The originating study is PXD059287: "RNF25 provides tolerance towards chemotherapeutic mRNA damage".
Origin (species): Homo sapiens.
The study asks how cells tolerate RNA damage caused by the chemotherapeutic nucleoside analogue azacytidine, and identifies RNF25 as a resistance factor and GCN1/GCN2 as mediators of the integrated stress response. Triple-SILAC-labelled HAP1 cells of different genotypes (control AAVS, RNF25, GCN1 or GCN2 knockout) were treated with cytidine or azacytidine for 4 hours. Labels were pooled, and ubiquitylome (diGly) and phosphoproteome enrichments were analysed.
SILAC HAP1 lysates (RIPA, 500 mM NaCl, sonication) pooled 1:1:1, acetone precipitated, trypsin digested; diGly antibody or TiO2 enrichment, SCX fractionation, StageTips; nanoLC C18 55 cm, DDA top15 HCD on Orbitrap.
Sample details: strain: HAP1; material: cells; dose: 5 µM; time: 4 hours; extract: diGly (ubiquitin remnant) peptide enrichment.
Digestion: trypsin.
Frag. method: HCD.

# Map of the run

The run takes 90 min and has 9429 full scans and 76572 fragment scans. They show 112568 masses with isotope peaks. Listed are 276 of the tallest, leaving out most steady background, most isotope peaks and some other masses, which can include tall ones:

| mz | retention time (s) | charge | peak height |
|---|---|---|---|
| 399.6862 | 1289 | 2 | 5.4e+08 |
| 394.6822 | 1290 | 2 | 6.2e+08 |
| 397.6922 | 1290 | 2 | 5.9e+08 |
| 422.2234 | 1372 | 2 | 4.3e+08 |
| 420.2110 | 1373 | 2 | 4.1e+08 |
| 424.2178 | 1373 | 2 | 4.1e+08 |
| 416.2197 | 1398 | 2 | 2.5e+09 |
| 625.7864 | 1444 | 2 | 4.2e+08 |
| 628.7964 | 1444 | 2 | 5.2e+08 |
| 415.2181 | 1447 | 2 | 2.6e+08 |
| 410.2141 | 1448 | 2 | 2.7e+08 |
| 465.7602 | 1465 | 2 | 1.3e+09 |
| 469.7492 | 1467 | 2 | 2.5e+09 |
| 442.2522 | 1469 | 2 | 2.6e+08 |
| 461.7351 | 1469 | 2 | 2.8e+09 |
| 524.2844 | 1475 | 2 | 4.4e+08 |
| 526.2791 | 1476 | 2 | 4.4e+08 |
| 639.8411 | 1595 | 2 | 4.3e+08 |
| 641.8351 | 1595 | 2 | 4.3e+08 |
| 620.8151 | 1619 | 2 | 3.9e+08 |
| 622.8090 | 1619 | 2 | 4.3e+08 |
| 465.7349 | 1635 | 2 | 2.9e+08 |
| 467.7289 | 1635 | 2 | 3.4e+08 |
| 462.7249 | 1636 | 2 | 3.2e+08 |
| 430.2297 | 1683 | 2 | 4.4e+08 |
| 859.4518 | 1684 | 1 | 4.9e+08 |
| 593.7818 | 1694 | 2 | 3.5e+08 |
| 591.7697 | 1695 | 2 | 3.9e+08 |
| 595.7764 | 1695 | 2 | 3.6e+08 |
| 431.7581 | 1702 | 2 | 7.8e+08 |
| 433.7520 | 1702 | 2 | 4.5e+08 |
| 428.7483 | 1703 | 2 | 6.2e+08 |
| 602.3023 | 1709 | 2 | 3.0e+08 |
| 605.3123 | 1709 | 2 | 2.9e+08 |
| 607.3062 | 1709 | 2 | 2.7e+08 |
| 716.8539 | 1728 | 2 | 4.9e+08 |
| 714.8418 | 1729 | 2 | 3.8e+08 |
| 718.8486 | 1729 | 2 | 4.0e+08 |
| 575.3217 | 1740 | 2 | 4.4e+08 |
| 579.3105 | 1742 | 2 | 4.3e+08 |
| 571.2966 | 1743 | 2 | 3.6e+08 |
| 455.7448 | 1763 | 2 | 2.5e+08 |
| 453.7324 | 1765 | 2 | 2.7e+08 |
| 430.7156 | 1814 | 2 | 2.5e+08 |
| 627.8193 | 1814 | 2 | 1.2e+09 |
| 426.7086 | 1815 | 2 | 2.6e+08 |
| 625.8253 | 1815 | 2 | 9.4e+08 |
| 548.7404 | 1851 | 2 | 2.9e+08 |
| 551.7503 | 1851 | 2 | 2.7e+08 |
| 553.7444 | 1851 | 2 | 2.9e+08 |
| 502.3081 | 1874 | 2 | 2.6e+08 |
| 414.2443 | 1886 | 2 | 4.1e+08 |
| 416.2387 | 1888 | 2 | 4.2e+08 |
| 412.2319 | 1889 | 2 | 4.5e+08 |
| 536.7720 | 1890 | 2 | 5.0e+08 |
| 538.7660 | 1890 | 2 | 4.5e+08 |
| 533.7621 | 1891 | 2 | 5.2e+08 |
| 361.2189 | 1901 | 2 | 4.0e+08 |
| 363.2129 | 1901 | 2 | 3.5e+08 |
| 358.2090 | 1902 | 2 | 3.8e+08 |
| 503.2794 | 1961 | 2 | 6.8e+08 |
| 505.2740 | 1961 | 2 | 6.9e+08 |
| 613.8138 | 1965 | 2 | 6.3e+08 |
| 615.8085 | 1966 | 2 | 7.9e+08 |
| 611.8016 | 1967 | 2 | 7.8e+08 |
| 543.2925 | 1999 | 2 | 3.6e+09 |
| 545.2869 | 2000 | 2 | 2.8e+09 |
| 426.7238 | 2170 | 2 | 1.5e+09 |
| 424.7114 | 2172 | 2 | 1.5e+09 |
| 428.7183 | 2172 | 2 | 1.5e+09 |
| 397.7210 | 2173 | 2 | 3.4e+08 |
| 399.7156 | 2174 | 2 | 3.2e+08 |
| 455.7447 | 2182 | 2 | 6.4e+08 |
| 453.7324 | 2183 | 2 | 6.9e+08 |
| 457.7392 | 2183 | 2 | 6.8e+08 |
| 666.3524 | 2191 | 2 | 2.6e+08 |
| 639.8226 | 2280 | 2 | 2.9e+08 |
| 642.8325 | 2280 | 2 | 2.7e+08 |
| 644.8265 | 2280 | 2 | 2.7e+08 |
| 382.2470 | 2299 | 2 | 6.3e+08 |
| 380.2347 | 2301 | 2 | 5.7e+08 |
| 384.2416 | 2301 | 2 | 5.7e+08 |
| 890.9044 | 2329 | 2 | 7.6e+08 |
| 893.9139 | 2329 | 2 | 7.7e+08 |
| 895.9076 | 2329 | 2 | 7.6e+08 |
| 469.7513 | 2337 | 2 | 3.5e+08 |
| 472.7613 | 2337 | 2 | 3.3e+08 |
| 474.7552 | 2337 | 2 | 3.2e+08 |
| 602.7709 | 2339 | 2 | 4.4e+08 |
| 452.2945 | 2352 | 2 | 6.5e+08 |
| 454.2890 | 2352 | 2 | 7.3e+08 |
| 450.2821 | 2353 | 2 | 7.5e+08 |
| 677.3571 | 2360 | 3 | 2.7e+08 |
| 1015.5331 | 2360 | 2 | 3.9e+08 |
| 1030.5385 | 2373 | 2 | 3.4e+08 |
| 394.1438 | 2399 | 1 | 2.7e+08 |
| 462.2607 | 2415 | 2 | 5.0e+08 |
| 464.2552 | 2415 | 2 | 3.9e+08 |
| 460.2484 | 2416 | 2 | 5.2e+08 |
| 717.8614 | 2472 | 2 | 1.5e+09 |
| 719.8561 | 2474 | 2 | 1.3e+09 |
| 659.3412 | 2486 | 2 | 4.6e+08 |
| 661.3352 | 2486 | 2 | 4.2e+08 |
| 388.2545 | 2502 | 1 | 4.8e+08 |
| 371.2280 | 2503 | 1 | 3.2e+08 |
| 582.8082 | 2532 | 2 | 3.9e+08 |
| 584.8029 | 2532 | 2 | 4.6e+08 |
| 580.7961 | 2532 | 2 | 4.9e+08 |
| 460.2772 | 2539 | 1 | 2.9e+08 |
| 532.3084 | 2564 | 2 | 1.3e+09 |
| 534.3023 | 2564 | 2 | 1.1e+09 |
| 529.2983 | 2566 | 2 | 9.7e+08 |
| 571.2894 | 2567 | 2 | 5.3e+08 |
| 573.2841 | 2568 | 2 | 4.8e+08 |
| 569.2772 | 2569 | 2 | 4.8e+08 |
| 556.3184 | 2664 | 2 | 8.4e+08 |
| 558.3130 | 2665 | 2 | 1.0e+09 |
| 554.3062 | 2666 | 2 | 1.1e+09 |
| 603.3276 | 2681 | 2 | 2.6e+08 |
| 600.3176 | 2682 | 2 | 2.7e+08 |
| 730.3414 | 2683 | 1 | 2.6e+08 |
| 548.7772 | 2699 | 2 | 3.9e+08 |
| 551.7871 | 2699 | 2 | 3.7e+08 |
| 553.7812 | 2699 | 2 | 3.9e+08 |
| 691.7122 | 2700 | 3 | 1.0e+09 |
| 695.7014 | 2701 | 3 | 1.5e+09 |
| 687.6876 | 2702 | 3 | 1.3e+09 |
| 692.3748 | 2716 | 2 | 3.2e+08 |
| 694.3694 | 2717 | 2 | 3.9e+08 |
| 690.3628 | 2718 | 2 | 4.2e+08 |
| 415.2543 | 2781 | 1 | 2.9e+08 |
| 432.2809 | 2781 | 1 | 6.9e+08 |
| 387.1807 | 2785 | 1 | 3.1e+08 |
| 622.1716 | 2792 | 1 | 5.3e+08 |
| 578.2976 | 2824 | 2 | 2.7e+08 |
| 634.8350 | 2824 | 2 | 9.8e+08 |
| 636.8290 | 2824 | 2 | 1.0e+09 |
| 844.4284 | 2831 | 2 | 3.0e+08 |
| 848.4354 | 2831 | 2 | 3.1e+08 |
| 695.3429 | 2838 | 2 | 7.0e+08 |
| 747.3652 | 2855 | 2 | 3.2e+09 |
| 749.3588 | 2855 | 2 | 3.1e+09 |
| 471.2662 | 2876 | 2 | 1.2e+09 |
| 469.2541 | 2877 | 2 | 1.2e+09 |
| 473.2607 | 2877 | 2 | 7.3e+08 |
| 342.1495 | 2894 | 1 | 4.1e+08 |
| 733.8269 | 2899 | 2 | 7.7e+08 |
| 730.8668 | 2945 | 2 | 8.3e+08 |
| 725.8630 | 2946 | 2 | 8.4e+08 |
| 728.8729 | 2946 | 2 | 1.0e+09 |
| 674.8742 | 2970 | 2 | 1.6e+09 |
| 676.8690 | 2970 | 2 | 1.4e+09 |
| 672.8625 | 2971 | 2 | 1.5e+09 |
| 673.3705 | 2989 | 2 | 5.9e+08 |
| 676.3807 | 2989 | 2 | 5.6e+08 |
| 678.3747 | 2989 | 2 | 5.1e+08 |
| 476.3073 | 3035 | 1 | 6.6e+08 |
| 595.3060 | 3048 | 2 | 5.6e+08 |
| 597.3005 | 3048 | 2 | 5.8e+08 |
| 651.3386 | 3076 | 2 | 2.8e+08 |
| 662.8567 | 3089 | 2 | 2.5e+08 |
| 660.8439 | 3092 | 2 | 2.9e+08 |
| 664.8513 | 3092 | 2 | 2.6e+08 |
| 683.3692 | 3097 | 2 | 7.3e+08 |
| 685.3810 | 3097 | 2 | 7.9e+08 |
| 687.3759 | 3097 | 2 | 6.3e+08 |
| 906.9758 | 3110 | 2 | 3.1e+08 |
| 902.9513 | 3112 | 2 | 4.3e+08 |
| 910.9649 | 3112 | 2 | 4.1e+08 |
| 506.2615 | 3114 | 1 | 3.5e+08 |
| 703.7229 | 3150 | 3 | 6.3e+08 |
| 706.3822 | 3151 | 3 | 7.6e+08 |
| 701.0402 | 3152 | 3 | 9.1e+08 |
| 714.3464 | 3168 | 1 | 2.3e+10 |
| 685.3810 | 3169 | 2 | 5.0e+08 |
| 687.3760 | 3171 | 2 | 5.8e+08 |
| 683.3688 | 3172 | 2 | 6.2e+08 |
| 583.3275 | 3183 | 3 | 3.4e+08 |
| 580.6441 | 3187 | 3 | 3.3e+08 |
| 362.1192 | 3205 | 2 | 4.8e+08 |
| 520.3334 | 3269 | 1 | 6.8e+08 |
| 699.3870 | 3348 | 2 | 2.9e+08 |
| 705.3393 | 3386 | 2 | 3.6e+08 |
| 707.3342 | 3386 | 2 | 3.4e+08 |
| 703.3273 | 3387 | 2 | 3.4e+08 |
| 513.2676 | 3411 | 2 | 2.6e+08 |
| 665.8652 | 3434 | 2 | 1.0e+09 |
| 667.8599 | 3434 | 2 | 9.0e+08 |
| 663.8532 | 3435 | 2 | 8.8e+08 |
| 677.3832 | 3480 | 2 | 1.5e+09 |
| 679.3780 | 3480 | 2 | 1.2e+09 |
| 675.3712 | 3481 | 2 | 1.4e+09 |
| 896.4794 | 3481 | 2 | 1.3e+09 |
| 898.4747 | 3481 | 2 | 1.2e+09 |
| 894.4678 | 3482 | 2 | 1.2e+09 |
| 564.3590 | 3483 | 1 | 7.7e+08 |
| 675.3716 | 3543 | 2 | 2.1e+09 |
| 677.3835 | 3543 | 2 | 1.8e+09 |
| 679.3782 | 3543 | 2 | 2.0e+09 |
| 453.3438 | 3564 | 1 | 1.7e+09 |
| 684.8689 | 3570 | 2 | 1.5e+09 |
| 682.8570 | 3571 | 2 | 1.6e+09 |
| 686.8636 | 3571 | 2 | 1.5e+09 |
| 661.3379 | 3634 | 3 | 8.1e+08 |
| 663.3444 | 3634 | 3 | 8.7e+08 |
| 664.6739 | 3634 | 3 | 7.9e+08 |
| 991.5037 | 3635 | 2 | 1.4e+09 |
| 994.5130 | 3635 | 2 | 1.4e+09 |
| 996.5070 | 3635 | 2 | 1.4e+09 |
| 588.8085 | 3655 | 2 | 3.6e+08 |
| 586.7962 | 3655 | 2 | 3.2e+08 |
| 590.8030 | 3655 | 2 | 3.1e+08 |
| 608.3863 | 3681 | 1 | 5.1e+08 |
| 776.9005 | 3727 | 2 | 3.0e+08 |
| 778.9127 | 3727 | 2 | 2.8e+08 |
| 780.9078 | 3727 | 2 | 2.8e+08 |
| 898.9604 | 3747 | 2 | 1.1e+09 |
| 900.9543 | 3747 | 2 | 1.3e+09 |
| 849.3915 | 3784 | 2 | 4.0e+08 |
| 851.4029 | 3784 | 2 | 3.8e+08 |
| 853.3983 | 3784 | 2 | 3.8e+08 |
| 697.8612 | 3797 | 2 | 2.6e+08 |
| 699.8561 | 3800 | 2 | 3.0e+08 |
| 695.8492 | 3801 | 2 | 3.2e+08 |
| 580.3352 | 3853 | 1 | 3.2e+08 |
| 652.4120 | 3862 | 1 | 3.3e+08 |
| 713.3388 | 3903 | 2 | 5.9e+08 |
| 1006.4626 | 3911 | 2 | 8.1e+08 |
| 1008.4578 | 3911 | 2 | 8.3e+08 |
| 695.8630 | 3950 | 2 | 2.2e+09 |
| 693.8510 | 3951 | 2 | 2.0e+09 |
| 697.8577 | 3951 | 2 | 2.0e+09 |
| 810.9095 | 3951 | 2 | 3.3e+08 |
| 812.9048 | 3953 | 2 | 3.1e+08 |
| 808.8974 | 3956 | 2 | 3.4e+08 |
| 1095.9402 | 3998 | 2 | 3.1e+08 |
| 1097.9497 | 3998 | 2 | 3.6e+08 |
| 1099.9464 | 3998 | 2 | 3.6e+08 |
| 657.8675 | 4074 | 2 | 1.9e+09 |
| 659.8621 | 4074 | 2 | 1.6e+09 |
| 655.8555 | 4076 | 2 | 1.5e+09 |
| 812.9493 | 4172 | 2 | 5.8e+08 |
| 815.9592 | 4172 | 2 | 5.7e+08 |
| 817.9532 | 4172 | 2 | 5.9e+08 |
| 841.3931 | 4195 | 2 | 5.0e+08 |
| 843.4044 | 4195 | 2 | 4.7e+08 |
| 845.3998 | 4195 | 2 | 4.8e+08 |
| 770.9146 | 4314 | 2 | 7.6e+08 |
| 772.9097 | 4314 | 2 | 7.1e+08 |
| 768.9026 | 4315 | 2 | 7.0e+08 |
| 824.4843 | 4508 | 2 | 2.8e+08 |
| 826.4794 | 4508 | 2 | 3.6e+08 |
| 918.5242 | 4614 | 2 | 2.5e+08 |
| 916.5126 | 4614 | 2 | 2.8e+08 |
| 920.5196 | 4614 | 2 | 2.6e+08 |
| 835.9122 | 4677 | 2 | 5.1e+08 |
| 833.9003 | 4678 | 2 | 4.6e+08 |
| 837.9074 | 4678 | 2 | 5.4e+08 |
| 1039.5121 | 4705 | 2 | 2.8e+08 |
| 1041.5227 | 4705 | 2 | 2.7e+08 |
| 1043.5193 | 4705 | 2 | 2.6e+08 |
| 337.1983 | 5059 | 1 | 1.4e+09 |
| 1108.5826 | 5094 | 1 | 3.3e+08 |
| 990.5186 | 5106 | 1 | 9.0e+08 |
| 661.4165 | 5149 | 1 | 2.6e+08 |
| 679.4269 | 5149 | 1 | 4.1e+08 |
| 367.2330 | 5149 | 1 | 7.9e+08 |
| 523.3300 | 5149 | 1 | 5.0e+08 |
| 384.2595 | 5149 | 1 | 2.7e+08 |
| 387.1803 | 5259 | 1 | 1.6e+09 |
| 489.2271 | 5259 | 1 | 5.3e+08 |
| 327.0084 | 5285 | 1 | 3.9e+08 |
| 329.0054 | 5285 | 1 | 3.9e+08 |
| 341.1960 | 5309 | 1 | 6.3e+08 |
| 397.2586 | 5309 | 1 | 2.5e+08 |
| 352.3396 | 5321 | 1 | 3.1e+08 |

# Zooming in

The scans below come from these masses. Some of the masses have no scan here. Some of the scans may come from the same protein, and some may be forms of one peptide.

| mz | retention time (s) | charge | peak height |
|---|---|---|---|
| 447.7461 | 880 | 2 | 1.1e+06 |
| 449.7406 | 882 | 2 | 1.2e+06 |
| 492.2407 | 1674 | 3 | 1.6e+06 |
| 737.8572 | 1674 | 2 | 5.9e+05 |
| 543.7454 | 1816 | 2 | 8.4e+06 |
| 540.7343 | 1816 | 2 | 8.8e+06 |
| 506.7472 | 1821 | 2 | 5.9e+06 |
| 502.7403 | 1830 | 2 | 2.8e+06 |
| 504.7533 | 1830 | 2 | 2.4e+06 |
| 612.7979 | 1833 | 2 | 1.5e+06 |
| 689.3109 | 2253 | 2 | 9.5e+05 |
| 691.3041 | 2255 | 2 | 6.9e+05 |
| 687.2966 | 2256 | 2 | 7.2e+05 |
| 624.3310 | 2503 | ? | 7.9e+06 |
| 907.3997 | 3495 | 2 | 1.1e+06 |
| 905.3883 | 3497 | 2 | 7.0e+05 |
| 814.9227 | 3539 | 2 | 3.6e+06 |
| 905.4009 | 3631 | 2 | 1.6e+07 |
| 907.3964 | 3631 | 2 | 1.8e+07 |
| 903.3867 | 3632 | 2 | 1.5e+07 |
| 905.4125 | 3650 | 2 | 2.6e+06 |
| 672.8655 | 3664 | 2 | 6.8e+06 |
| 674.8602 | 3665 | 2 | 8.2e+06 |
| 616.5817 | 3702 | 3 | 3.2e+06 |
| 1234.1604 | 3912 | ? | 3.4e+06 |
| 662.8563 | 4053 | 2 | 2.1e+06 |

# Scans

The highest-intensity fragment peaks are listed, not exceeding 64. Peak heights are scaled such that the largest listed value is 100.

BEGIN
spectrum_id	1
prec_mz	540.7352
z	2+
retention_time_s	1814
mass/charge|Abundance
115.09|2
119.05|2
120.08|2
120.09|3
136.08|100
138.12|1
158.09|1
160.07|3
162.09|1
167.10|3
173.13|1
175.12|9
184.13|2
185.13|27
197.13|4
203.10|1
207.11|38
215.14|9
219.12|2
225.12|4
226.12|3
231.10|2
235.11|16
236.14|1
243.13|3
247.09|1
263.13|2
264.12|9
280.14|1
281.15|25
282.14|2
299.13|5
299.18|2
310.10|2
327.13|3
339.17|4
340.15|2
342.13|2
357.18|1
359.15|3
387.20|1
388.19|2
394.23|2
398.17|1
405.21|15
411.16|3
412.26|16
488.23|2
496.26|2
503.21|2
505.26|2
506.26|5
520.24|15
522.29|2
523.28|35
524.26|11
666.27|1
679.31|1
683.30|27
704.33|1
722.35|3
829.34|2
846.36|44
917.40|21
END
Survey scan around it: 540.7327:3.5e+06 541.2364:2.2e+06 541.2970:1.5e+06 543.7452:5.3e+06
Peak identities: 136.08 = immonium Y; 158.09 = y1-NH3; 175.12 = y1; 203.10 = internal TE-CO; 207.11 = a2; 231.10 = internal TE; 235.11 = b2; 387.20 = y3-H2O; 388.19 = y3-NH3; 398.17 = b3; 405.21 = y3; 503.21 = y4-NH3; 520.24 = y4; 666.27 = y5-NH3; 683.30 = y5; 829.34 = y6-NH3; 846.36 = y6; 917.40 = y7
Possible sequences:
* YAYYDTER, 99%

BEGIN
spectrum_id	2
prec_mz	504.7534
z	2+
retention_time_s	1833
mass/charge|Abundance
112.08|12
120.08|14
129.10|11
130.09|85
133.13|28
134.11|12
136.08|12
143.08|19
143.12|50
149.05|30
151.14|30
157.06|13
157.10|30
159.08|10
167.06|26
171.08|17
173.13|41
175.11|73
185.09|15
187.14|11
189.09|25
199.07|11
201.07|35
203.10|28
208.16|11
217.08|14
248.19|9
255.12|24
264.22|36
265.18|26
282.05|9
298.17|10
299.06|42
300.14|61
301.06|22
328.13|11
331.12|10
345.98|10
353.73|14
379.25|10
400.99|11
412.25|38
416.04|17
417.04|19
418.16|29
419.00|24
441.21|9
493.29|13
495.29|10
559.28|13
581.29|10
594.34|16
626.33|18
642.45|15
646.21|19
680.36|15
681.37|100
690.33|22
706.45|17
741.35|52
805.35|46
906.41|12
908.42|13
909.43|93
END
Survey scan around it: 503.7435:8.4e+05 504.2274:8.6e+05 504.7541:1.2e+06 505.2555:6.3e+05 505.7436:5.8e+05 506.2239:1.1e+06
Peak identities: 133.13 = y1-H2O; 134.11 = y1-NH3; 151.14 = y1; 264.22 = y2; 300.14 = a2; 328.13 = b2; 331.12 = internal TND; 379.25 = y3; 418.16 = internal STND; 493.29 = y4; 594.34 = y5; 681.37 = y6; 909.43 = y7
Possible sequences:
* VC[+125.0477]STNDLK[+4.0251], 90%

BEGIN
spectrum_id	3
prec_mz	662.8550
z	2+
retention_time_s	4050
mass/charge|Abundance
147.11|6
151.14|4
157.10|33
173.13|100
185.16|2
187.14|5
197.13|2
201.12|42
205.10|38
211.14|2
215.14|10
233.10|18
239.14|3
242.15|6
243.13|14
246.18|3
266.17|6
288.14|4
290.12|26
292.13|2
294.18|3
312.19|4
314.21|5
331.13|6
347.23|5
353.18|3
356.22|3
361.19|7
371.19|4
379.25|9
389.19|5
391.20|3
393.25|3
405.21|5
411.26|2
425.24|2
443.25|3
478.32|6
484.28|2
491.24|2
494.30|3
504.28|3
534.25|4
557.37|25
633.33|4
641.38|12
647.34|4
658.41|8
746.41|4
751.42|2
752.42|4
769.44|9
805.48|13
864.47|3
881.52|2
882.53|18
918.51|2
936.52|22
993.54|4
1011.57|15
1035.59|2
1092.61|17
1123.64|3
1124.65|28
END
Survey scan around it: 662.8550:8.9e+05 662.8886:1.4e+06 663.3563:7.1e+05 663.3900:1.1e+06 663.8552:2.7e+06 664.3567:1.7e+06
Peak identities: 147.11 = y1; 205.10 = a2; 233.10 = b2; 246.18 = y2; 288.14 = internal MGV; 290.12 = b3; 294.18 = internal TPL-H2O; 312.19 = internal TPL; 314.21 = internal LTV; 347.23 = y3; 361.19 = a4; 389.19 = b4; 411.26 = internal PLTV; 557.37 = y5; 641.38 = y6-NH3; 658.41 = y6; 805.48 = y7; 918.51 = y8-H2O; 936.52 = y8; 1035.59 = y9; 1092.61 = y10
Possible sequences:
* TMGVMFTPLTVK, 99%

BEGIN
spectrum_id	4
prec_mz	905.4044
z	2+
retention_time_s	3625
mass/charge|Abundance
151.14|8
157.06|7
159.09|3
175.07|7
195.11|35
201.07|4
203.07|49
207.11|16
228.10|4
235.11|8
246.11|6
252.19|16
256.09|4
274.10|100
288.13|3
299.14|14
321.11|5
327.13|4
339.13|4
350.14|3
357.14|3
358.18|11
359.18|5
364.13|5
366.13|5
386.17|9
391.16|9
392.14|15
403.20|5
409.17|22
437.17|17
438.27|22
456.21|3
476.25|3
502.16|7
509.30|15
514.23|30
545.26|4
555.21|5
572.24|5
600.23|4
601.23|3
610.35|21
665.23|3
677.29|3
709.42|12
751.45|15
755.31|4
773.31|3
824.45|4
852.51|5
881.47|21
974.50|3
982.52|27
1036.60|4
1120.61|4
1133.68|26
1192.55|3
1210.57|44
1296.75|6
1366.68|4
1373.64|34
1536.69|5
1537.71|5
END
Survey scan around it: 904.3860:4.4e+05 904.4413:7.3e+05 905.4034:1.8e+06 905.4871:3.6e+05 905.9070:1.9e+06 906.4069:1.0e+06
Peak identities: 151.14 = y1; 159.09 = immonium W; 175.07 = a2; 203.07 = b2; 207.11 = internal AY-CO; 235.11 = internal AY; 246.11 = a3; 252.19 = y2; 256.09 = b3-H2O; 274.10 = b3; 288.13 = internal WT; 299.14 = internal YY-CO; 327.13 = internal YY; 350.14 = internal DAY; 359.18 = internal TAW; 409.17 = a4; 437.17 = b4; 438.27 = y3; 502.16 = internal C[+125.0477]TGD; 509.30 = y4; 572.24 = a5; 600.23 = b5; 610.35 = y5; 709.42 = y6; 824.45 = y7; 881.47 = y8; 982.52 = y9; 1192.55 = y10-H2O; 1210.57 = y10; 1373.64 = y11; 1536.69 = y12
Possible sequences:
* SDAYYC[+125.0477]TGDVTAWTK[+4.0251], 90%

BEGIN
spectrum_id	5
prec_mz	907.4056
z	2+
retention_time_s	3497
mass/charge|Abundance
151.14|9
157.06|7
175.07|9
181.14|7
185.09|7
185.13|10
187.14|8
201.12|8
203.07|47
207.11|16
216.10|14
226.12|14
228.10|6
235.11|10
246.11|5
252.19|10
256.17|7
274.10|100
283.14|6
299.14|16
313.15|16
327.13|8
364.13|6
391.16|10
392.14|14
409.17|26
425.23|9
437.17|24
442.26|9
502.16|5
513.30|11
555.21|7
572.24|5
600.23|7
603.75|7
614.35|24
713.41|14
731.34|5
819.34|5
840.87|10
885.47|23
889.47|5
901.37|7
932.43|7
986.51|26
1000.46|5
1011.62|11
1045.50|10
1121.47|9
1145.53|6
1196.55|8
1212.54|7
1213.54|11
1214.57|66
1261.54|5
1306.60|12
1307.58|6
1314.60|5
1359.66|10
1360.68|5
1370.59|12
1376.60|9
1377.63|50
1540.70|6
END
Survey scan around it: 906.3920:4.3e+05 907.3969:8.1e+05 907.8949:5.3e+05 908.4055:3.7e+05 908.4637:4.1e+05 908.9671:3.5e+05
Relative to scan 4, the neutral mass is about 4.00 Da heavier. Shared peaks include that scan's b2, b3, b4 and b5. Moved by the same mass: scan 4's y3 to 442.26, y4 to 513.30, y5 to 614.35, y6 to 713.41, y8 to 885.47.
Peak identities: 175.07 = a2; 201.12 = internal VT; 203.07 = b2; 207.11 = internal AY-CO; 235.11 = internal AY; 246.11 = a3; 274.10 = b3; 409.17 = a4; 425.23 = y3-NH3; 437.17 = b4; 442.26 = y3; 513.30 = y4; 572.24 = a5; 600.23 = b5; 614.35 = y5; 713.41 = y6; 885.47 = y8; 986.51 = y9; 1196.55 = y10-H2O; 1214.57 = y10; 1377.63 = y11; 1540.70 = y12
Possible sequences:
* SDAYYC[+125.0477]TGDVTAWTK[+8.0142], 90%

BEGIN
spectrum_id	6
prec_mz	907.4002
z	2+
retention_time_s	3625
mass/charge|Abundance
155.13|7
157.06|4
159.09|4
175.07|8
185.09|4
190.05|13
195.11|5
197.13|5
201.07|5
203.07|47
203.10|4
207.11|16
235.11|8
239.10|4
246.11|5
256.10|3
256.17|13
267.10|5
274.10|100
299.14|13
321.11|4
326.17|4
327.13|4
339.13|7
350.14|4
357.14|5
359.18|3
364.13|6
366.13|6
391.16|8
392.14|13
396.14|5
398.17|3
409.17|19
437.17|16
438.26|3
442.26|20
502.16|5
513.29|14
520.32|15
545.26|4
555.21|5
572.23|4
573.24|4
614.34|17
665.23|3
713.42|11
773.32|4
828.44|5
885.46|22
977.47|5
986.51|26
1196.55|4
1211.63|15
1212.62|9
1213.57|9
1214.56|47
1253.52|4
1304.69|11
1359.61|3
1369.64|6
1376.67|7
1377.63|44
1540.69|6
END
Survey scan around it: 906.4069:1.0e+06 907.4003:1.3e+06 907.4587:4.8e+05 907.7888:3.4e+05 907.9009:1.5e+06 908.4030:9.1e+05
The same precursor as scan 5, but 2 min later. Shared peaks include that scan's y3, y4, y5, y8, y9, y10, y11 and y12.
Peak identities: 155.13 = y1; 159.09 = immonium W; 175.07 = a2; 203.07 = b2; 207.11 = internal AY-CO; 235.11 = internal AY; 246.11 = a3; 256.10 = b3-H2O; 256.17 = y2; 274.10 = b3; 299.14 = internal YY-CO; 327.13 = internal YY; 350.14 = internal DAY; 398.17 = internal AYY; 409.17 = a4; 437.17 = b4; 442.26 = y3; 502.16 = internal C[+125.0477]TGD; 513.29 = y4; 614.34 = y5; 828.44 = y7; 885.46 = y8; 986.51 = y9; 1196.55 = y10-H2O; 1214.56 = y10; 1359.61 = y11-H2O; 1377.63 = y11; 1540.69 = y12
Possible sequences:
* SDAYYC[+125.0477]TGDVTAWTK[+8.0142], 90%

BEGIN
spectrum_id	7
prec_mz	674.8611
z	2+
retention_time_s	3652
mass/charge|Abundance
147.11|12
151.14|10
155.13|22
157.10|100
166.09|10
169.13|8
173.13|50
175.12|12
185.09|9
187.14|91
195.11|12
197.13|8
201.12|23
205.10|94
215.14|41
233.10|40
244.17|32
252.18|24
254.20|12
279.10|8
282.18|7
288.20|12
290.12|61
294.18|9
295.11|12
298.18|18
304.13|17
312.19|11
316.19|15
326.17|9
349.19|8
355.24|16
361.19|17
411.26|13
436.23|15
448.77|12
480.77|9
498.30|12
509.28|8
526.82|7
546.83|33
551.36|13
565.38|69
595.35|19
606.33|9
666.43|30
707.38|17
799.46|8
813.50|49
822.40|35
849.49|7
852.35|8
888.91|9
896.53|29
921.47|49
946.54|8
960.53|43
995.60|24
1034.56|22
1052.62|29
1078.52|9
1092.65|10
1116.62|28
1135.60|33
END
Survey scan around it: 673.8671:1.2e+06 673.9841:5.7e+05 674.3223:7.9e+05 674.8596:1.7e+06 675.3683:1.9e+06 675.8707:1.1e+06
Compared with scan 3, the neutral mass is about 24.01 Da heavier. Shared peaks include that scan's b2 and b3. Shifted by that mass: scan 3's y8 to 960.53, y10 to 1116.62.
Peak identities: 155.13 = y1; 205.10 = a2; 233.10 = b2; 254.20 = y2; 290.12 = b3; 294.18 = internal TPL-H2O; 304.13 = internal GVM[Oxidation]; 312.19 = internal TPL; 355.24 = y3; 411.26 = internal PLTV; 448.77 = y8-CH4SO++; 480.77 = y8++; 565.38 = y5; 666.43 = y6; 813.50 = y7; 896.53 = y8-CH4SO; 960.53 = y8; 995.60 = y9-CH4SO; 1052.62 = y10-CH4SO; 1116.62 = y10
Possible sequences:
* TMGVM[Oxidation]FTPLTVK[Label:13C(6)15N(2)], 99%

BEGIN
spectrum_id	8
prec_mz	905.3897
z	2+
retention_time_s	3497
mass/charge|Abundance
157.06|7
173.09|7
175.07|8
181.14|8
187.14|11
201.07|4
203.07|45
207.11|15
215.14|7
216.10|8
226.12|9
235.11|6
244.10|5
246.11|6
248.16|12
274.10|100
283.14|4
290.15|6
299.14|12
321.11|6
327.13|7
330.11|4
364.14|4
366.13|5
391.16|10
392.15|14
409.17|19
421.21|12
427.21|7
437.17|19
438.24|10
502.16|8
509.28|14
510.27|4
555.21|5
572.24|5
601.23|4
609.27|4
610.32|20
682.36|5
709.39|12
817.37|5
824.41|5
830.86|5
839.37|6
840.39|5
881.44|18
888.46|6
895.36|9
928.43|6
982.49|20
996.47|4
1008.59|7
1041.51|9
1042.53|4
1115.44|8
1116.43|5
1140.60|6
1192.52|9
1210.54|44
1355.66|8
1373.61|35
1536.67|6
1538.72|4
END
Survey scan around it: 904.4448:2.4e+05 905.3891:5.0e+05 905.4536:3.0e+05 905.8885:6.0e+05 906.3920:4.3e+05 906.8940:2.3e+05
Peak identities: 173.09 = internal TA; 175.07 = a2; 203.07 = b2; 207.11 = internal AY-CO; 235.11 = internal AY; 246.11 = a3; 248.16 = y2; 274.10 = b3; 299.14 = internal YY-CO; 327.13 = internal YY; 330.11 = internal C[+125.0477]T; 409.17 = a4; 421.21 = y3-NH3; 437.17 = b4; 438.24 = y3; 502.16 = internal C[+125.0477]TGD; 509.28 = y4; 610.32 = y5; 709.39 = y6; 824.41 = y7; 881.44 = y8; 982.49 = y9; 1192.52 = y10-H2O; 1210.54 = y10; 1373.61 = y11; 1536.67 = y12
Possible sequences:
* SDAYYC[+125.0477]TGDVTAW[+3.9949]TK, 40%
* none of these, 60%

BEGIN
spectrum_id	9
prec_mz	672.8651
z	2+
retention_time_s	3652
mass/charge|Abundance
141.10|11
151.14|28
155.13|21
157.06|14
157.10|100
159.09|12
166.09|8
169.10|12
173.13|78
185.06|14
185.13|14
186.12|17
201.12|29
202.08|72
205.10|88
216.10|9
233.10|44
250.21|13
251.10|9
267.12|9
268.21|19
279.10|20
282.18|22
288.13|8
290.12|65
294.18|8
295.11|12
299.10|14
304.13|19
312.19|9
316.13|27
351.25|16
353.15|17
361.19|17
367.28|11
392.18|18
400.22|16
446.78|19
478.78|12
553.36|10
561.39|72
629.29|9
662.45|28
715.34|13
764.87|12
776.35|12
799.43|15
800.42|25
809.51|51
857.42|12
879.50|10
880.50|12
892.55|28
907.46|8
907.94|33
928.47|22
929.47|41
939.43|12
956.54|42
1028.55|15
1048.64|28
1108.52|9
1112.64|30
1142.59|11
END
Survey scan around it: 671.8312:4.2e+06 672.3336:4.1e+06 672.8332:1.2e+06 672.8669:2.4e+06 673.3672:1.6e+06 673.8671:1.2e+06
Relative to scan 7, this peptide measures about 3.99 Da lighter. Shared peaks include that scan's b2 and b3. Moved by the same mass: scan 7's y1 to 151.14, y2 to 250.21, y3 to 351.25, y5 to 561.39, y6 to 662.45.
Peak identities: 151.14 = y1; 205.10 = a2; 233.10 = b2; 250.21 = y2; 290.12 = b3; 294.18 = internal TPL-H2O; 304.13 = internal GVM[Oxidation]; 312.19 = internal TPL; 351.25 = y3; 446.78 = y8-CH4SO++; 478.78 = y8++; 561.39 = y5; 662.45 = y6; 809.51 = y7; 892.55 = y8-CH4SO; 956.54 = y8; 1048.64 = y10-CH4SO; 1112.64 = y10
Possible sequences:
* TMGVM[Oxidation]FTPLTVK[Label:2H(4)], 99%

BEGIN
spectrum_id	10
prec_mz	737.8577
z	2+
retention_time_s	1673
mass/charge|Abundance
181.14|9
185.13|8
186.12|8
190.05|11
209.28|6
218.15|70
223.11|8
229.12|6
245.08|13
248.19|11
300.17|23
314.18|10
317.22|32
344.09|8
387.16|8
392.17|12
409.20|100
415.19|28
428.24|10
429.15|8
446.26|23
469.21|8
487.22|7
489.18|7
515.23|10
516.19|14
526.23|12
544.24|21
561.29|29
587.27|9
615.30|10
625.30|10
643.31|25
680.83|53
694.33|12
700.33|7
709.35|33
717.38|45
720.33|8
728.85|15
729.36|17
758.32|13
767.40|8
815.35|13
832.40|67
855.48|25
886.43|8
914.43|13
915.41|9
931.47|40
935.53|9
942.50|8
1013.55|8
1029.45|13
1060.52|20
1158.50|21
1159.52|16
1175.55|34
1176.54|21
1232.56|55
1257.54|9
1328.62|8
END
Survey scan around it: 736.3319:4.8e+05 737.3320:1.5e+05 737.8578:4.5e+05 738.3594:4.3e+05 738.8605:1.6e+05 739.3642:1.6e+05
Peak identities: 218.15 = y2; 229.12 = internal EV; 245.08 = internal DE; 300.17 = b2; 317.22 = y3; 415.19 = b3; 428.24 = y4-H2O; 446.26 = y4; 515.23 = b9++; 526.23 = b4-H2O; 544.24 = b4; 561.29 = y5; 625.30 = b5-H2O; 643.31 = b5; 717.38 = y7; 728.85 = prec-H2O++; 758.32 = b6; 815.35 = b7; 832.40 = y8; 886.43 = a8; 914.43 = b8; 931.47 = y9; 1029.45 = b9; 1060.52 = y10; 1158.50 = b10; 1175.55 = y11; 1232.56 = y12; 1257.54 = b11; 1328.62 = b12
Possible sequences:
* K[GG]GDEVDGVDEVAK, 99%

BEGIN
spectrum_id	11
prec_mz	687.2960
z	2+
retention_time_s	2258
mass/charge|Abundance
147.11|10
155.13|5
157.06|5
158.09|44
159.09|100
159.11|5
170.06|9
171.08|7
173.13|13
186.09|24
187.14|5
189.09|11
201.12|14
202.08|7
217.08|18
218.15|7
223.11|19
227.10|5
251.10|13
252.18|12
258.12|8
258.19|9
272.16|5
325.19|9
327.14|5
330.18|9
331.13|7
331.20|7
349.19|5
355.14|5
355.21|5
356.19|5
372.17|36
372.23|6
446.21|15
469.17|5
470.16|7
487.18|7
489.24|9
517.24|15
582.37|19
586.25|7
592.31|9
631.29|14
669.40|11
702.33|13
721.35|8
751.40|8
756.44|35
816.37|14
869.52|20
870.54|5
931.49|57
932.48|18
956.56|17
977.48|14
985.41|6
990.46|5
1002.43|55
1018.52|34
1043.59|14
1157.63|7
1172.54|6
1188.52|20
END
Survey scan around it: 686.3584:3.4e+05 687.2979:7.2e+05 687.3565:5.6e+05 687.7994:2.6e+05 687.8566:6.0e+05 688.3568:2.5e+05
Peak identities: 147.11 = y1; 158.09 = a2; 159.09 = immonium W; 186.09 = b2; 201.12 = y2-NH3; 218.15 = y2; 258.12 = internal AW; 355.14 = b3-NH3; 372.17 = b3; 446.21 = y3; 517.24 = y4; 586.25 = y10-NH3++; 631.29 = y5; 702.33 = y6; 816.37 = y7; 985.41 = y9-NH3; 1002.43 = y9; 1188.52 = y10
Possible sequences:
* NAWADNANAC[+125.0477]AK, 90%

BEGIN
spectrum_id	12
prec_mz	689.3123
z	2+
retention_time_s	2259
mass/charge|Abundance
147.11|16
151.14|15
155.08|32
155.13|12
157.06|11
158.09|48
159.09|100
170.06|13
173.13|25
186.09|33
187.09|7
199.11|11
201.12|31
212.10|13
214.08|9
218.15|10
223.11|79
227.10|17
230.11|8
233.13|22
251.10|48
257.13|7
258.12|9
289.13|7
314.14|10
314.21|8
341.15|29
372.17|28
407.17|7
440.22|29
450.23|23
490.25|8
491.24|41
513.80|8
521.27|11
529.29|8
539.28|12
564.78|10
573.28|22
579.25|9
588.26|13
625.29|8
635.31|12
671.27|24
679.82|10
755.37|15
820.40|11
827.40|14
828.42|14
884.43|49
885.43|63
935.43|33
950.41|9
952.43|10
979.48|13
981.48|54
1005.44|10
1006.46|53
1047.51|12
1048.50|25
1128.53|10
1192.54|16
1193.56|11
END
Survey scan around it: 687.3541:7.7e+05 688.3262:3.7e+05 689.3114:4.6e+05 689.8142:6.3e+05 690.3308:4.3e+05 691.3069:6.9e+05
Compared with scan 11, the neutral mass is about 4.03 Da heavier. Shared peaks include scan 11's b2 and b3. Shifted by that mass: scan 11's y3 to 450.23, y4 to 521.27, y5 to 635.31, y7 to 820.40, y9 to 1006.46.
Peak identities: 151.14 = y1; 158.09 = a2; 159.09 = immonium W; 186.09 = b2; 257.13 = internal ANA; 372.17 = b3; 450.23 = y3; 521.27 = y4; 588.26 = y10-NH3++; 635.31 = y5; 820.40 = y7; 935.43 = y8; 1006.46 = y9; 1192.54 = y10
Possible sequences:
* NAWADNANAC[+125.0477]AK[+4.0251], 90%

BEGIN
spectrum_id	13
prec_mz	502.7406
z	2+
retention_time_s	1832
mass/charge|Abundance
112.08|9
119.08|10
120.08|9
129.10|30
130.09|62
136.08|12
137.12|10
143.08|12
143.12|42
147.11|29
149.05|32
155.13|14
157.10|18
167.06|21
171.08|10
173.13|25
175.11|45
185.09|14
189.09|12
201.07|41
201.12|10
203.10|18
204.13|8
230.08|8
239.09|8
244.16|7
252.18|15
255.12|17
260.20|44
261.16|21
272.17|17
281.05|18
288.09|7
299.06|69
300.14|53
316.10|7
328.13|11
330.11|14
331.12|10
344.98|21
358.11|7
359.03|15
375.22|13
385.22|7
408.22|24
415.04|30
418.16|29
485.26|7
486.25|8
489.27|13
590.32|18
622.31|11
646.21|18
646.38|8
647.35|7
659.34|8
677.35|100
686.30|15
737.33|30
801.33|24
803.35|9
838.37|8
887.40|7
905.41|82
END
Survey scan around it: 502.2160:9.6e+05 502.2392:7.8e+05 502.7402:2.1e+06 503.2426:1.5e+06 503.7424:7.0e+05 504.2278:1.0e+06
Compared with scan 2, this peptide measures about 4.03 Da lighter. Recurring here: that scan's b2. Shifted by that mass: that scan's y1 to 147.11, y2 to 260.20, y3 to 375.22, y4 to 489.27, y5 to 590.32.
Peak identities: 129.10 = y1-H2O; 130.09 = y1-NH3; 147.11 = y1; 260.20 = y2; 300.14 = a2; 328.13 = b2; 331.12 = internal TND; 375.22 = y3; 418.16 = internal STND; 489.27 = y4; 590.32 = y5; 659.34 = y6-H2O; 677.35 = y6; 905.41 = y7
Possible sequences:
* VC[+125.0477]STNDLK, 90%
Apparently also in the isolation window: TTDMM[Oxidation]FGGK, 2+, precursor 502.22. Ions: 203.10 = b2; 204.13 = y2; 261.16 = y3; 408.22 = y4; 686.30 = y6; 801.33 = y7

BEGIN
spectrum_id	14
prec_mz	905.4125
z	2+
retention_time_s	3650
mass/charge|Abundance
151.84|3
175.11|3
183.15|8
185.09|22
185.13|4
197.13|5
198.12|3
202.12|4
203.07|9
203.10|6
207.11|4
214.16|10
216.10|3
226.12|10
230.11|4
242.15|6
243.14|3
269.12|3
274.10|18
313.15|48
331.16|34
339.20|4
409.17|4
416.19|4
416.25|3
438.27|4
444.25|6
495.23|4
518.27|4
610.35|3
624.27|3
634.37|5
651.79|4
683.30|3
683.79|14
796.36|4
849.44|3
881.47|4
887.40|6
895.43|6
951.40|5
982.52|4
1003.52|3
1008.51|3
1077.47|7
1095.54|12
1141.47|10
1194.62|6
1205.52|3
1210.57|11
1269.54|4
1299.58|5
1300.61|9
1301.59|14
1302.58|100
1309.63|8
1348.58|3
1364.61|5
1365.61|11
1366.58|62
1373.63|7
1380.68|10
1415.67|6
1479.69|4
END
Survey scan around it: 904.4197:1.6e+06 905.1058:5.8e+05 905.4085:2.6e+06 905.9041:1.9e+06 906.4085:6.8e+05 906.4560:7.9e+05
Same precursor as scan 4 and at about the same time. The peaks in common include that scan's b2, b3, y3, y5, y8, y9, y10 and y11.
Peak identities: 203.07 = b2; 274.10 = b3; 438.27 = y3; 610.35 = y5; 881.47 = y8; 982.52 = y9; 1210.57 = y10; 1373.63 = y11
Possible sequences:
* SDAYYC[+125.0477]TGDVTAWTK[+4.0251], 75%
* none of these, 25%

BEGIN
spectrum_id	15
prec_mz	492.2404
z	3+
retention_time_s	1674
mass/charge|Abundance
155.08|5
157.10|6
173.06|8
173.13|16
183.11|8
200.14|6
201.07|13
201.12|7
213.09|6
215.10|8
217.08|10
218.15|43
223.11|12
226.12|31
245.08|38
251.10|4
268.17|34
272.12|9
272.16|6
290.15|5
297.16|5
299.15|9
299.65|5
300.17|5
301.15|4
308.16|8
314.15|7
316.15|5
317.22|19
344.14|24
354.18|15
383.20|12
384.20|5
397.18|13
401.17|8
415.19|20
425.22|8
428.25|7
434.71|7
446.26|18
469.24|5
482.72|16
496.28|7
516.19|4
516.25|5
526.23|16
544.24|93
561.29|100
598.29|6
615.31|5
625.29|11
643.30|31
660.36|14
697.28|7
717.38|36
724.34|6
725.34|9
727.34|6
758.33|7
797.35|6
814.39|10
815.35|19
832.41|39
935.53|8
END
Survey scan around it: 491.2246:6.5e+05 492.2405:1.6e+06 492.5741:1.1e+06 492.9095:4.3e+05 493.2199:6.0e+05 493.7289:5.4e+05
Same neutral mass as scan 10, in a different charge state and at about the same time. Recurring here: that scan's b6, b7, y2, y3, y4, y5, y7 and y8.
Peak identities: 157.10 = internal GV; 173.06 = internal GD; 200.14 = y2-H2O; 201.12 = y2-NH3; 215.10 = internal VD; 217.08 = internal DE-CO; 218.15 = y2; 245.08 = internal DE; 272.12 = internal VDG; 300.17 = b2; 317.22 = y3; 344.14 = internal DEV; 354.18 = y10+++; 397.18 = b3-H2O; 401.17 = internal GDEV; 415.19 = b3; 428.25 = y4-H2O; 446.26 = y4; 526.23 = b4-H2O; 544.24 = b4; 561.29 = y5; 615.31 = a5; 625.29 = b5-H2O; 643.30 = b5; 660.36 = y6; 717.38 = y7; 758.33 = b6; 797.35 = b7-H2O; 814.39 = y8-H2O; 815.35 = b7; 832.41 = y8
Possible sequences:
* K[GG]GDEVDGVDEVAK, 99%

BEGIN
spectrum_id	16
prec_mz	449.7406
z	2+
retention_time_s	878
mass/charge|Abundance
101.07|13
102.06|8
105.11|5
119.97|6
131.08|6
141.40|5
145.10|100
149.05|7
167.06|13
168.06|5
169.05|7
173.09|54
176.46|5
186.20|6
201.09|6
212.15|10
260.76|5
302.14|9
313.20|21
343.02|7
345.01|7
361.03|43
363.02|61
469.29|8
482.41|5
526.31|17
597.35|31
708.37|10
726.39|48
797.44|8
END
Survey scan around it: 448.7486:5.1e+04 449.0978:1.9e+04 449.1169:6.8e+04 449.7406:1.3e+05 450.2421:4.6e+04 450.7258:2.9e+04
Peak identities: 102.06 = immonium E; 145.10 = a2; 173.09 = b2; 201.09 = internal AE; 212.15 = y2; 302.14 = b3; 313.20 = y3; 469.29 = y5; 526.31 = y6; 597.35 = y7; 708.37 = y8-H2O; 726.39 = y8
Possible sequences:
* TAEAGGVTGK[Label:13C(6)15N(2)], 99%

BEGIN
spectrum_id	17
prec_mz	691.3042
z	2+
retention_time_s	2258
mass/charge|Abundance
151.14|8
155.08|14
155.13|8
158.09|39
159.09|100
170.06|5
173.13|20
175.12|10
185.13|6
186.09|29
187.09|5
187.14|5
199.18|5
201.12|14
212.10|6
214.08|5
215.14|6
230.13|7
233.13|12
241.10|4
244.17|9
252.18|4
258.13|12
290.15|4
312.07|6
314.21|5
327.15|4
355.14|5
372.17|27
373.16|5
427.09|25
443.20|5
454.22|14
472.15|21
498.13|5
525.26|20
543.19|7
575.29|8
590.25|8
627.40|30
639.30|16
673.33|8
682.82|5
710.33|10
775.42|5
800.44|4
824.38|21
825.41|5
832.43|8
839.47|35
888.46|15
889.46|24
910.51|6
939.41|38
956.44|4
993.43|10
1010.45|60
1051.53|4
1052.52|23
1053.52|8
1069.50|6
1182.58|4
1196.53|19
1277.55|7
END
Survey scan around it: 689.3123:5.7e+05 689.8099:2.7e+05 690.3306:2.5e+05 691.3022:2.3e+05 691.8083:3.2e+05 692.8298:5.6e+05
Compared with scan 11, this peptide measures about 8.02 Da heavier. The peaks in common include scan 11's b2 and b3. Shifted by that mass: that scan's y1 to 155.13, y3 to 454.22, y4 to 525.26, y5 to 639.30, y6 to 710.33.
Peak identities: 155.13 = y1; 158.09 = a2; 159.09 = immonium W; 186.09 = b2; 230.13 = internal AW-CO; 258.13 = internal AW; 355.14 = b3-NH3; 372.17 = b3; 443.20 = b4; 454.22 = y3; 525.26 = y4; 590.25 = y10-NH3++; 639.30 = y5; 710.33 = y6; 824.38 = y7; 939.41 = y8; 993.43 = y9-NH3; 1010.45 = y9; 1196.53 = y10
Possible sequences:
* NAWADNANAC[+125.0477]AK[+8.0142], 90%

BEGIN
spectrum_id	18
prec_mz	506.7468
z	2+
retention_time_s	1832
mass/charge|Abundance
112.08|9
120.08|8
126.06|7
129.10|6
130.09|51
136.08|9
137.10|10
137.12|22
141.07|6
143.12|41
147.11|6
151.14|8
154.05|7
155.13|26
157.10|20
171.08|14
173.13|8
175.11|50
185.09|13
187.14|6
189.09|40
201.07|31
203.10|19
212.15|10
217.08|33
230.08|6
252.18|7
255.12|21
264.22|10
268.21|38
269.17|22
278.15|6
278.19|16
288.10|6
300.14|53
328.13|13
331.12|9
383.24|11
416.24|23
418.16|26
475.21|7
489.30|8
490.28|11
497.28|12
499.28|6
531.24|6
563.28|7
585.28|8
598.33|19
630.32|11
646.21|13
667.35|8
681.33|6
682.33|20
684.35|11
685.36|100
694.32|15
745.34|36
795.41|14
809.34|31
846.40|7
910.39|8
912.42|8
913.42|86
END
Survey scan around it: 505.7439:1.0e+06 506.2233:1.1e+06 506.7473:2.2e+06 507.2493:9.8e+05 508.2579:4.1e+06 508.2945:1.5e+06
Relative to scan 13, the neutral mass is about 8.01 Da heavier. The peaks in common include scan 13's b2. Shifted by that mass: scan 13's y1 to 155.13, y2 to 268.21, y3 to 383.24, y4 to 497.28, y5 to 598.33.
Peak identities: 137.12 = y1-H2O; 155.13 = y1; 268.21 = y2; 300.14 = a2; 328.13 = b2; 331.12 = internal TND; 383.24 = y3; 418.16 = internal STND; 497.28 = y4; 598.33 = y5; 667.35 = y6-H2O; 685.36 = y6; 913.42 = y7
Possible sequences:
* VC[+125.0477]STNDLK[+8.0142], 90%

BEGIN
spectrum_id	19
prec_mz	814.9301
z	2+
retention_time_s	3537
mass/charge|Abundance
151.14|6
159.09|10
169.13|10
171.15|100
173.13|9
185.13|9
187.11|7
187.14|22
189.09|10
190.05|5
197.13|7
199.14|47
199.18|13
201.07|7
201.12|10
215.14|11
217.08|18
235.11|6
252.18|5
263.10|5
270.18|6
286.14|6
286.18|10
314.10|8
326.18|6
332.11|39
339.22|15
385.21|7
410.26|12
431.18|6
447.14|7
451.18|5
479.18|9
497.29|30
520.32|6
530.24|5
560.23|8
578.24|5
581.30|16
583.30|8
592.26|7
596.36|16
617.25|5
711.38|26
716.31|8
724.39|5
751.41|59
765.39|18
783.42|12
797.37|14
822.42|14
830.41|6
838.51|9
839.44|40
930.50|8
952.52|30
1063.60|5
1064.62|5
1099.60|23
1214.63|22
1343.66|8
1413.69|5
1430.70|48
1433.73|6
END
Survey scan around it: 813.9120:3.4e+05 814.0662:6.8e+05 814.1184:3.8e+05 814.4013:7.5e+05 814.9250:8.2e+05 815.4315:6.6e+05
Peak identities: 151.14 = y1; 171.15 = a2; 187.11 = internal VS; 189.09 = internal ST; 199.14 = b2; 217.08 = internal SE; 235.11 = internal DF-CO; 252.18 = y2; 263.10 = internal DF; 286.18 = b3; 314.10 = internal SED-H2O; 332.11 = internal SED; 339.22 = y3; 410.26 = y4; 431.18 = internal VSED; 479.18 = internal SEDF; 497.29 = y5; 530.24 = b5; 596.36 = y6; 711.38 = y7; 765.39 = y14++; 822.42 = y8-NH3; 839.44 = y8; 952.52 = y9; 1099.60 = y10; 1214.63 = y11; 1343.66 = y12; 1413.69 = y13-NH3; 1430.70 = y13
Possible sequences:
* VVSEDFLQDVSASTK[Label:2H(4)], 90%

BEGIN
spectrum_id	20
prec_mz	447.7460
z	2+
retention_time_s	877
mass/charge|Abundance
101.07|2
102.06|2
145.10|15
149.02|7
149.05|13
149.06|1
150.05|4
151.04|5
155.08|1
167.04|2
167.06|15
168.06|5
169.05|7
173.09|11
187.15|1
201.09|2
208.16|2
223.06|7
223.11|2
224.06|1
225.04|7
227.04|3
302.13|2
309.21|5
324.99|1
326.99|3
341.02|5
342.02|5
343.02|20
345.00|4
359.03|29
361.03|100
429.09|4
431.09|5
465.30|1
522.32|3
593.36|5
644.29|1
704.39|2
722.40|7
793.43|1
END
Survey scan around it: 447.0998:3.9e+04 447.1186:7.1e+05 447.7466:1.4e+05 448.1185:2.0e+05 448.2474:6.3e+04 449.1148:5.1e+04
Against scan 16, the neutral mass is about 3.99 Da lighter. The peaks in common include that scan's b2 and b3. Moved by the same mass: scan 16's y2 to 208.16, y3 to 309.21, y5 to 465.30, y6 to 522.32, y7 to 593.36.
Peak identities: 102.06 = immonium E; 145.10 = a2; 155.08 = b2-H2O; 173.09 = b2; 208.16 = y2; 302.13 = b3; 309.21 = y3; 465.30 = y5; 522.32 = y6; 593.36 = y7; 704.39 = y8-H2O; 722.40 = y8; 793.43 = y9
Possible sequences:
* TAEAGGVTGK[Label:2H(4)], 99%

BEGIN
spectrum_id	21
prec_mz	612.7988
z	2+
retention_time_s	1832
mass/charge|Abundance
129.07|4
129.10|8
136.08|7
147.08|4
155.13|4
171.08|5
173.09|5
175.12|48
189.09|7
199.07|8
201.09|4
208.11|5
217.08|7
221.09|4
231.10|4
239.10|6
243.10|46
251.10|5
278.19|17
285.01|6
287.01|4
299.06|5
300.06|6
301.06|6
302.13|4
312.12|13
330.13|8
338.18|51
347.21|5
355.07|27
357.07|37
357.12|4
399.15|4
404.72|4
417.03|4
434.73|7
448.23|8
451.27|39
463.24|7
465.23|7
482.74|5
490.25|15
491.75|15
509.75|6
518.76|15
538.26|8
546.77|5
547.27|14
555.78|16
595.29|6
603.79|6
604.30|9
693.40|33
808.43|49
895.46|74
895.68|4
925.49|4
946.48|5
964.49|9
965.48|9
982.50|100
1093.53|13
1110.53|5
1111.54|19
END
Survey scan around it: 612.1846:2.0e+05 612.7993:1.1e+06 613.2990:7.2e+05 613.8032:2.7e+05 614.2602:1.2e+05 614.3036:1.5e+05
Peak identities: 136.08 = immonium Y; 175.12 = y1; 189.09 = internal ES-CO; 199.07 = internal ES-H2O; 217.08 = internal ES; 243.10 = b2; 302.13 = a3; 312.12 = b3-H2O; 330.13 = b3; 338.18 = y2; 347.21 = y4++; 399.15 = b4-H2O; 404.72 = y5++; 448.23 = y6++; 451.27 = y3; 482.74 = y7-H2O++; 491.75 = y7++; 547.27 = y8-H2O++; 603.79 = prec-H2O++; 604.30 = prec-H2O++ isotope; 693.40 = y4; 808.43 = y5; 895.46 = y6; 964.49 = y7-H2O; 965.48 = y7-NH3; 982.50 = y7; 1093.53 = y8-H2O; 1111.54 = y8
Possible sequences:
* [Acetyl]-AESSDK[GG]LYR, 99%

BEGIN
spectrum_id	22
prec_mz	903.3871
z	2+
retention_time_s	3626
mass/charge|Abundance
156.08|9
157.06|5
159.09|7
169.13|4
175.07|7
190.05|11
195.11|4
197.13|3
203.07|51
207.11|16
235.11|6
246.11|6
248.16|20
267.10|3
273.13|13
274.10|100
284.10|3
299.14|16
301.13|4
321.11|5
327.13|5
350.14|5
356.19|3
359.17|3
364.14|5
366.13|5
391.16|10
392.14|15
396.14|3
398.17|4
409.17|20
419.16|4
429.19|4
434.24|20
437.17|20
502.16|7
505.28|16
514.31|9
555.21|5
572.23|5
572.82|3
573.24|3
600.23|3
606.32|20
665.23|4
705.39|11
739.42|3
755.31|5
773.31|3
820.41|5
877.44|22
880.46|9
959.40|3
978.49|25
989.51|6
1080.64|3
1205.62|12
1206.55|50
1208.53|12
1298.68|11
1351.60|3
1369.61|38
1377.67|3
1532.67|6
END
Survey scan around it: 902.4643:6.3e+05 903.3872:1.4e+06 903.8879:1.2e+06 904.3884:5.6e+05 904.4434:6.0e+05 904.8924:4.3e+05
Compared with scan 4, the neutral mass is about 4.03 Da lighter. Shared peaks include scan 4's b2, b3, b4 and b5. Moved by the same mass: scan 4's y3 to 434.24, y4 to 505.28, y5 to 606.32, y6 to 705.39, y7 to 820.41.
Peak identities: 159.09 = immonium W; 175.07 = a2; 203.07 = b2; 207.11 = internal AY-CO; 235.11 = internal AY; 246.11 = a3; 248.16 = y2; 274.10 = b3; 299.14 = internal YY-CO; 327.13 = internal YY; 350.14 = internal DAY; 359.17 = internal TAW; 398.17 = internal AYY; 409.17 = a4; 419.16 = b4-H2O; 434.24 = y3; 437.17 = b4; 502.16 = internal C[+125.0477]TGD; 505.28 = y4; 572.23 = a5; 600.23 = b5; 606.32 = y5; 705.39 = y6; 820.41 = y7; 877.44 = y8; 978.49 = y9; 1206.55 = y10; 1351.60 = y11-H2O; 1369.61 = y11; 1532.67 = y12
Possible sequences:
* SDAYYC[+125.0477]TGDVTAWTK, 90%

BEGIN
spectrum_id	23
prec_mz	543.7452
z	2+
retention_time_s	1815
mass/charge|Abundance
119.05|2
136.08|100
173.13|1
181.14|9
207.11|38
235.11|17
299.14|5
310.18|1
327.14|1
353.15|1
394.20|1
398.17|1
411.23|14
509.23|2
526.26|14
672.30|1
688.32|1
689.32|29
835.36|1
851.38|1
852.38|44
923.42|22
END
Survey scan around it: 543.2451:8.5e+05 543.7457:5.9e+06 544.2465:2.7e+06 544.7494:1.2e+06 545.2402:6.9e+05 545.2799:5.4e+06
Against scan 1, this peptide measures about 6.02 Da heavier. Recurring here: scan 1's b2 and b3. Moved by the same mass: that scan's y1 to 181.14, y3 to 411.23, y4 to 526.26, y5 to 689.32, y6 to 852.38.
Peak identities: 136.08 = immonium Y; 181.14 = y1; 207.11 = a2; 235.11 = b2; 299.14 = internal YY-CO; 310.18 = y2; 327.14 = internal YY; 394.20 = y3-NH3; 398.17 = b3; 411.23 = y3; 509.23 = y4-NH3; 526.26 = y4; 672.30 = y5-NH3; 689.32 = y5; 835.36 = y6-NH3; 852.38 = y6; 923.42 = y7
Possible sequences:
* YAYYDTER[Label:13C(6)], 99%

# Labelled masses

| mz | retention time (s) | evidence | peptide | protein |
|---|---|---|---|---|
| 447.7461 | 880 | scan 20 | TAEAGGVTGK[Label:2H(4)] | PARP1 |
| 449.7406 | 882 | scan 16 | TAEAGGVTGK[Label:13C(6)15N(2)] | PARP1 |
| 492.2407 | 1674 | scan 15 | K[GG]GDEVDGVDEVAK | PARP1 |
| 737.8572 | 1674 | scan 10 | K[GG]GDEVDGVDEVAK | PARP1 |
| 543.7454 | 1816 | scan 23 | YAYYDTER[Label:13C(6)] | EIF3F |
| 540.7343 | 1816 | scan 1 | YAYYDTER | EIF3F |
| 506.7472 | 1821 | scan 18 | VC[+125.0477]STNDLK[+8.0142] | PARP1 |
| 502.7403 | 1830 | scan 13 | VC[+125.0477]STNDLK | PARP1 |
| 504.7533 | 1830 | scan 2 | VC[+125.0477]STNDLK[+4.0251] | PARP1 |
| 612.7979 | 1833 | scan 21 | [Acetyl]-AESSDK[GG]LYR | PARP1 |
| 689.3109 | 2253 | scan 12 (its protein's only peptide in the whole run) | NAWADNANAC[+125.0477]AK[+4.0251] | SACM1L (rests on one peptide) |
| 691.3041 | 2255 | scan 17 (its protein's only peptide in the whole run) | NAWADNANAC[+125.0477]AK[+8.0142] | SACM1L (rests on one peptide) |
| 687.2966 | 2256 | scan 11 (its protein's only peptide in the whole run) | NAWADNANAC[+125.0477]AK | SACM1L (rests on one peptide) |
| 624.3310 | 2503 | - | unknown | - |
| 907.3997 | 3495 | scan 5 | SDAYYC[+125.0477]TGDVTAWTK[+8.0142] | PARP1 |
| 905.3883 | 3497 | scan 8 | SDAYYC[+125.0477]TGDVTAW[+3.9949]TK (only a guess) | PARP1, if the peptide is right |
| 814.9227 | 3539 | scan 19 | VVSEDFLQDVSASTK[Label:2H(4)] | PARP1 |
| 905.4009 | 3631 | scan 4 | SDAYYC[+125.0477]TGDVTAWTK[+4.0251] | PARP1 |
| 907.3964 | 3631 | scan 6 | SDAYYC[+125.0477]TGDVTAWTK[+8.0142] | PARP1 |
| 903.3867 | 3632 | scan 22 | SDAYYC[+125.0477]TGDVTAWTK | PARP1 |
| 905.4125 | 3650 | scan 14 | SDAYYC[+125.0477]TGDVTAWTK[+4.0251] (uncertain) | PARP1, if the peptide is right |
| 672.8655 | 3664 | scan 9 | TMGVM[Oxidation]FTPLTVK[Label:2H(4)] | EIF3F |
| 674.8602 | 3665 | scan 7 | TMGVM[Oxidation]FTPLTVK[Label:13C(6)15N(2)] | EIF3F |
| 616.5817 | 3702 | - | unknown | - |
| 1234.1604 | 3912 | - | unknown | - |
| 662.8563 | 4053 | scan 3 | TMGVMFTPLTVK | EIF3F |

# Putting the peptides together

- Scans 1, 3, 7, 9 and 23: 2 peptides of Eukaryotic translation initiation factor 3 subunit F (EIF3F, O00303). These scans cover residues 227-246 of its 357 residues.
- Scans 2, 4, 5, 6, 10, 13, 15, 16, 18, 19, 20, 21 and 22: 6 peptides of Poly [ADP-ribose] polymerase 1 (PARP1, P09874). These scans cover residues 2-10, 88-97, 209-221, 255-262, 306-320 and 453-467 of its 1014 residues. Scans 8 and 14 may belong here too.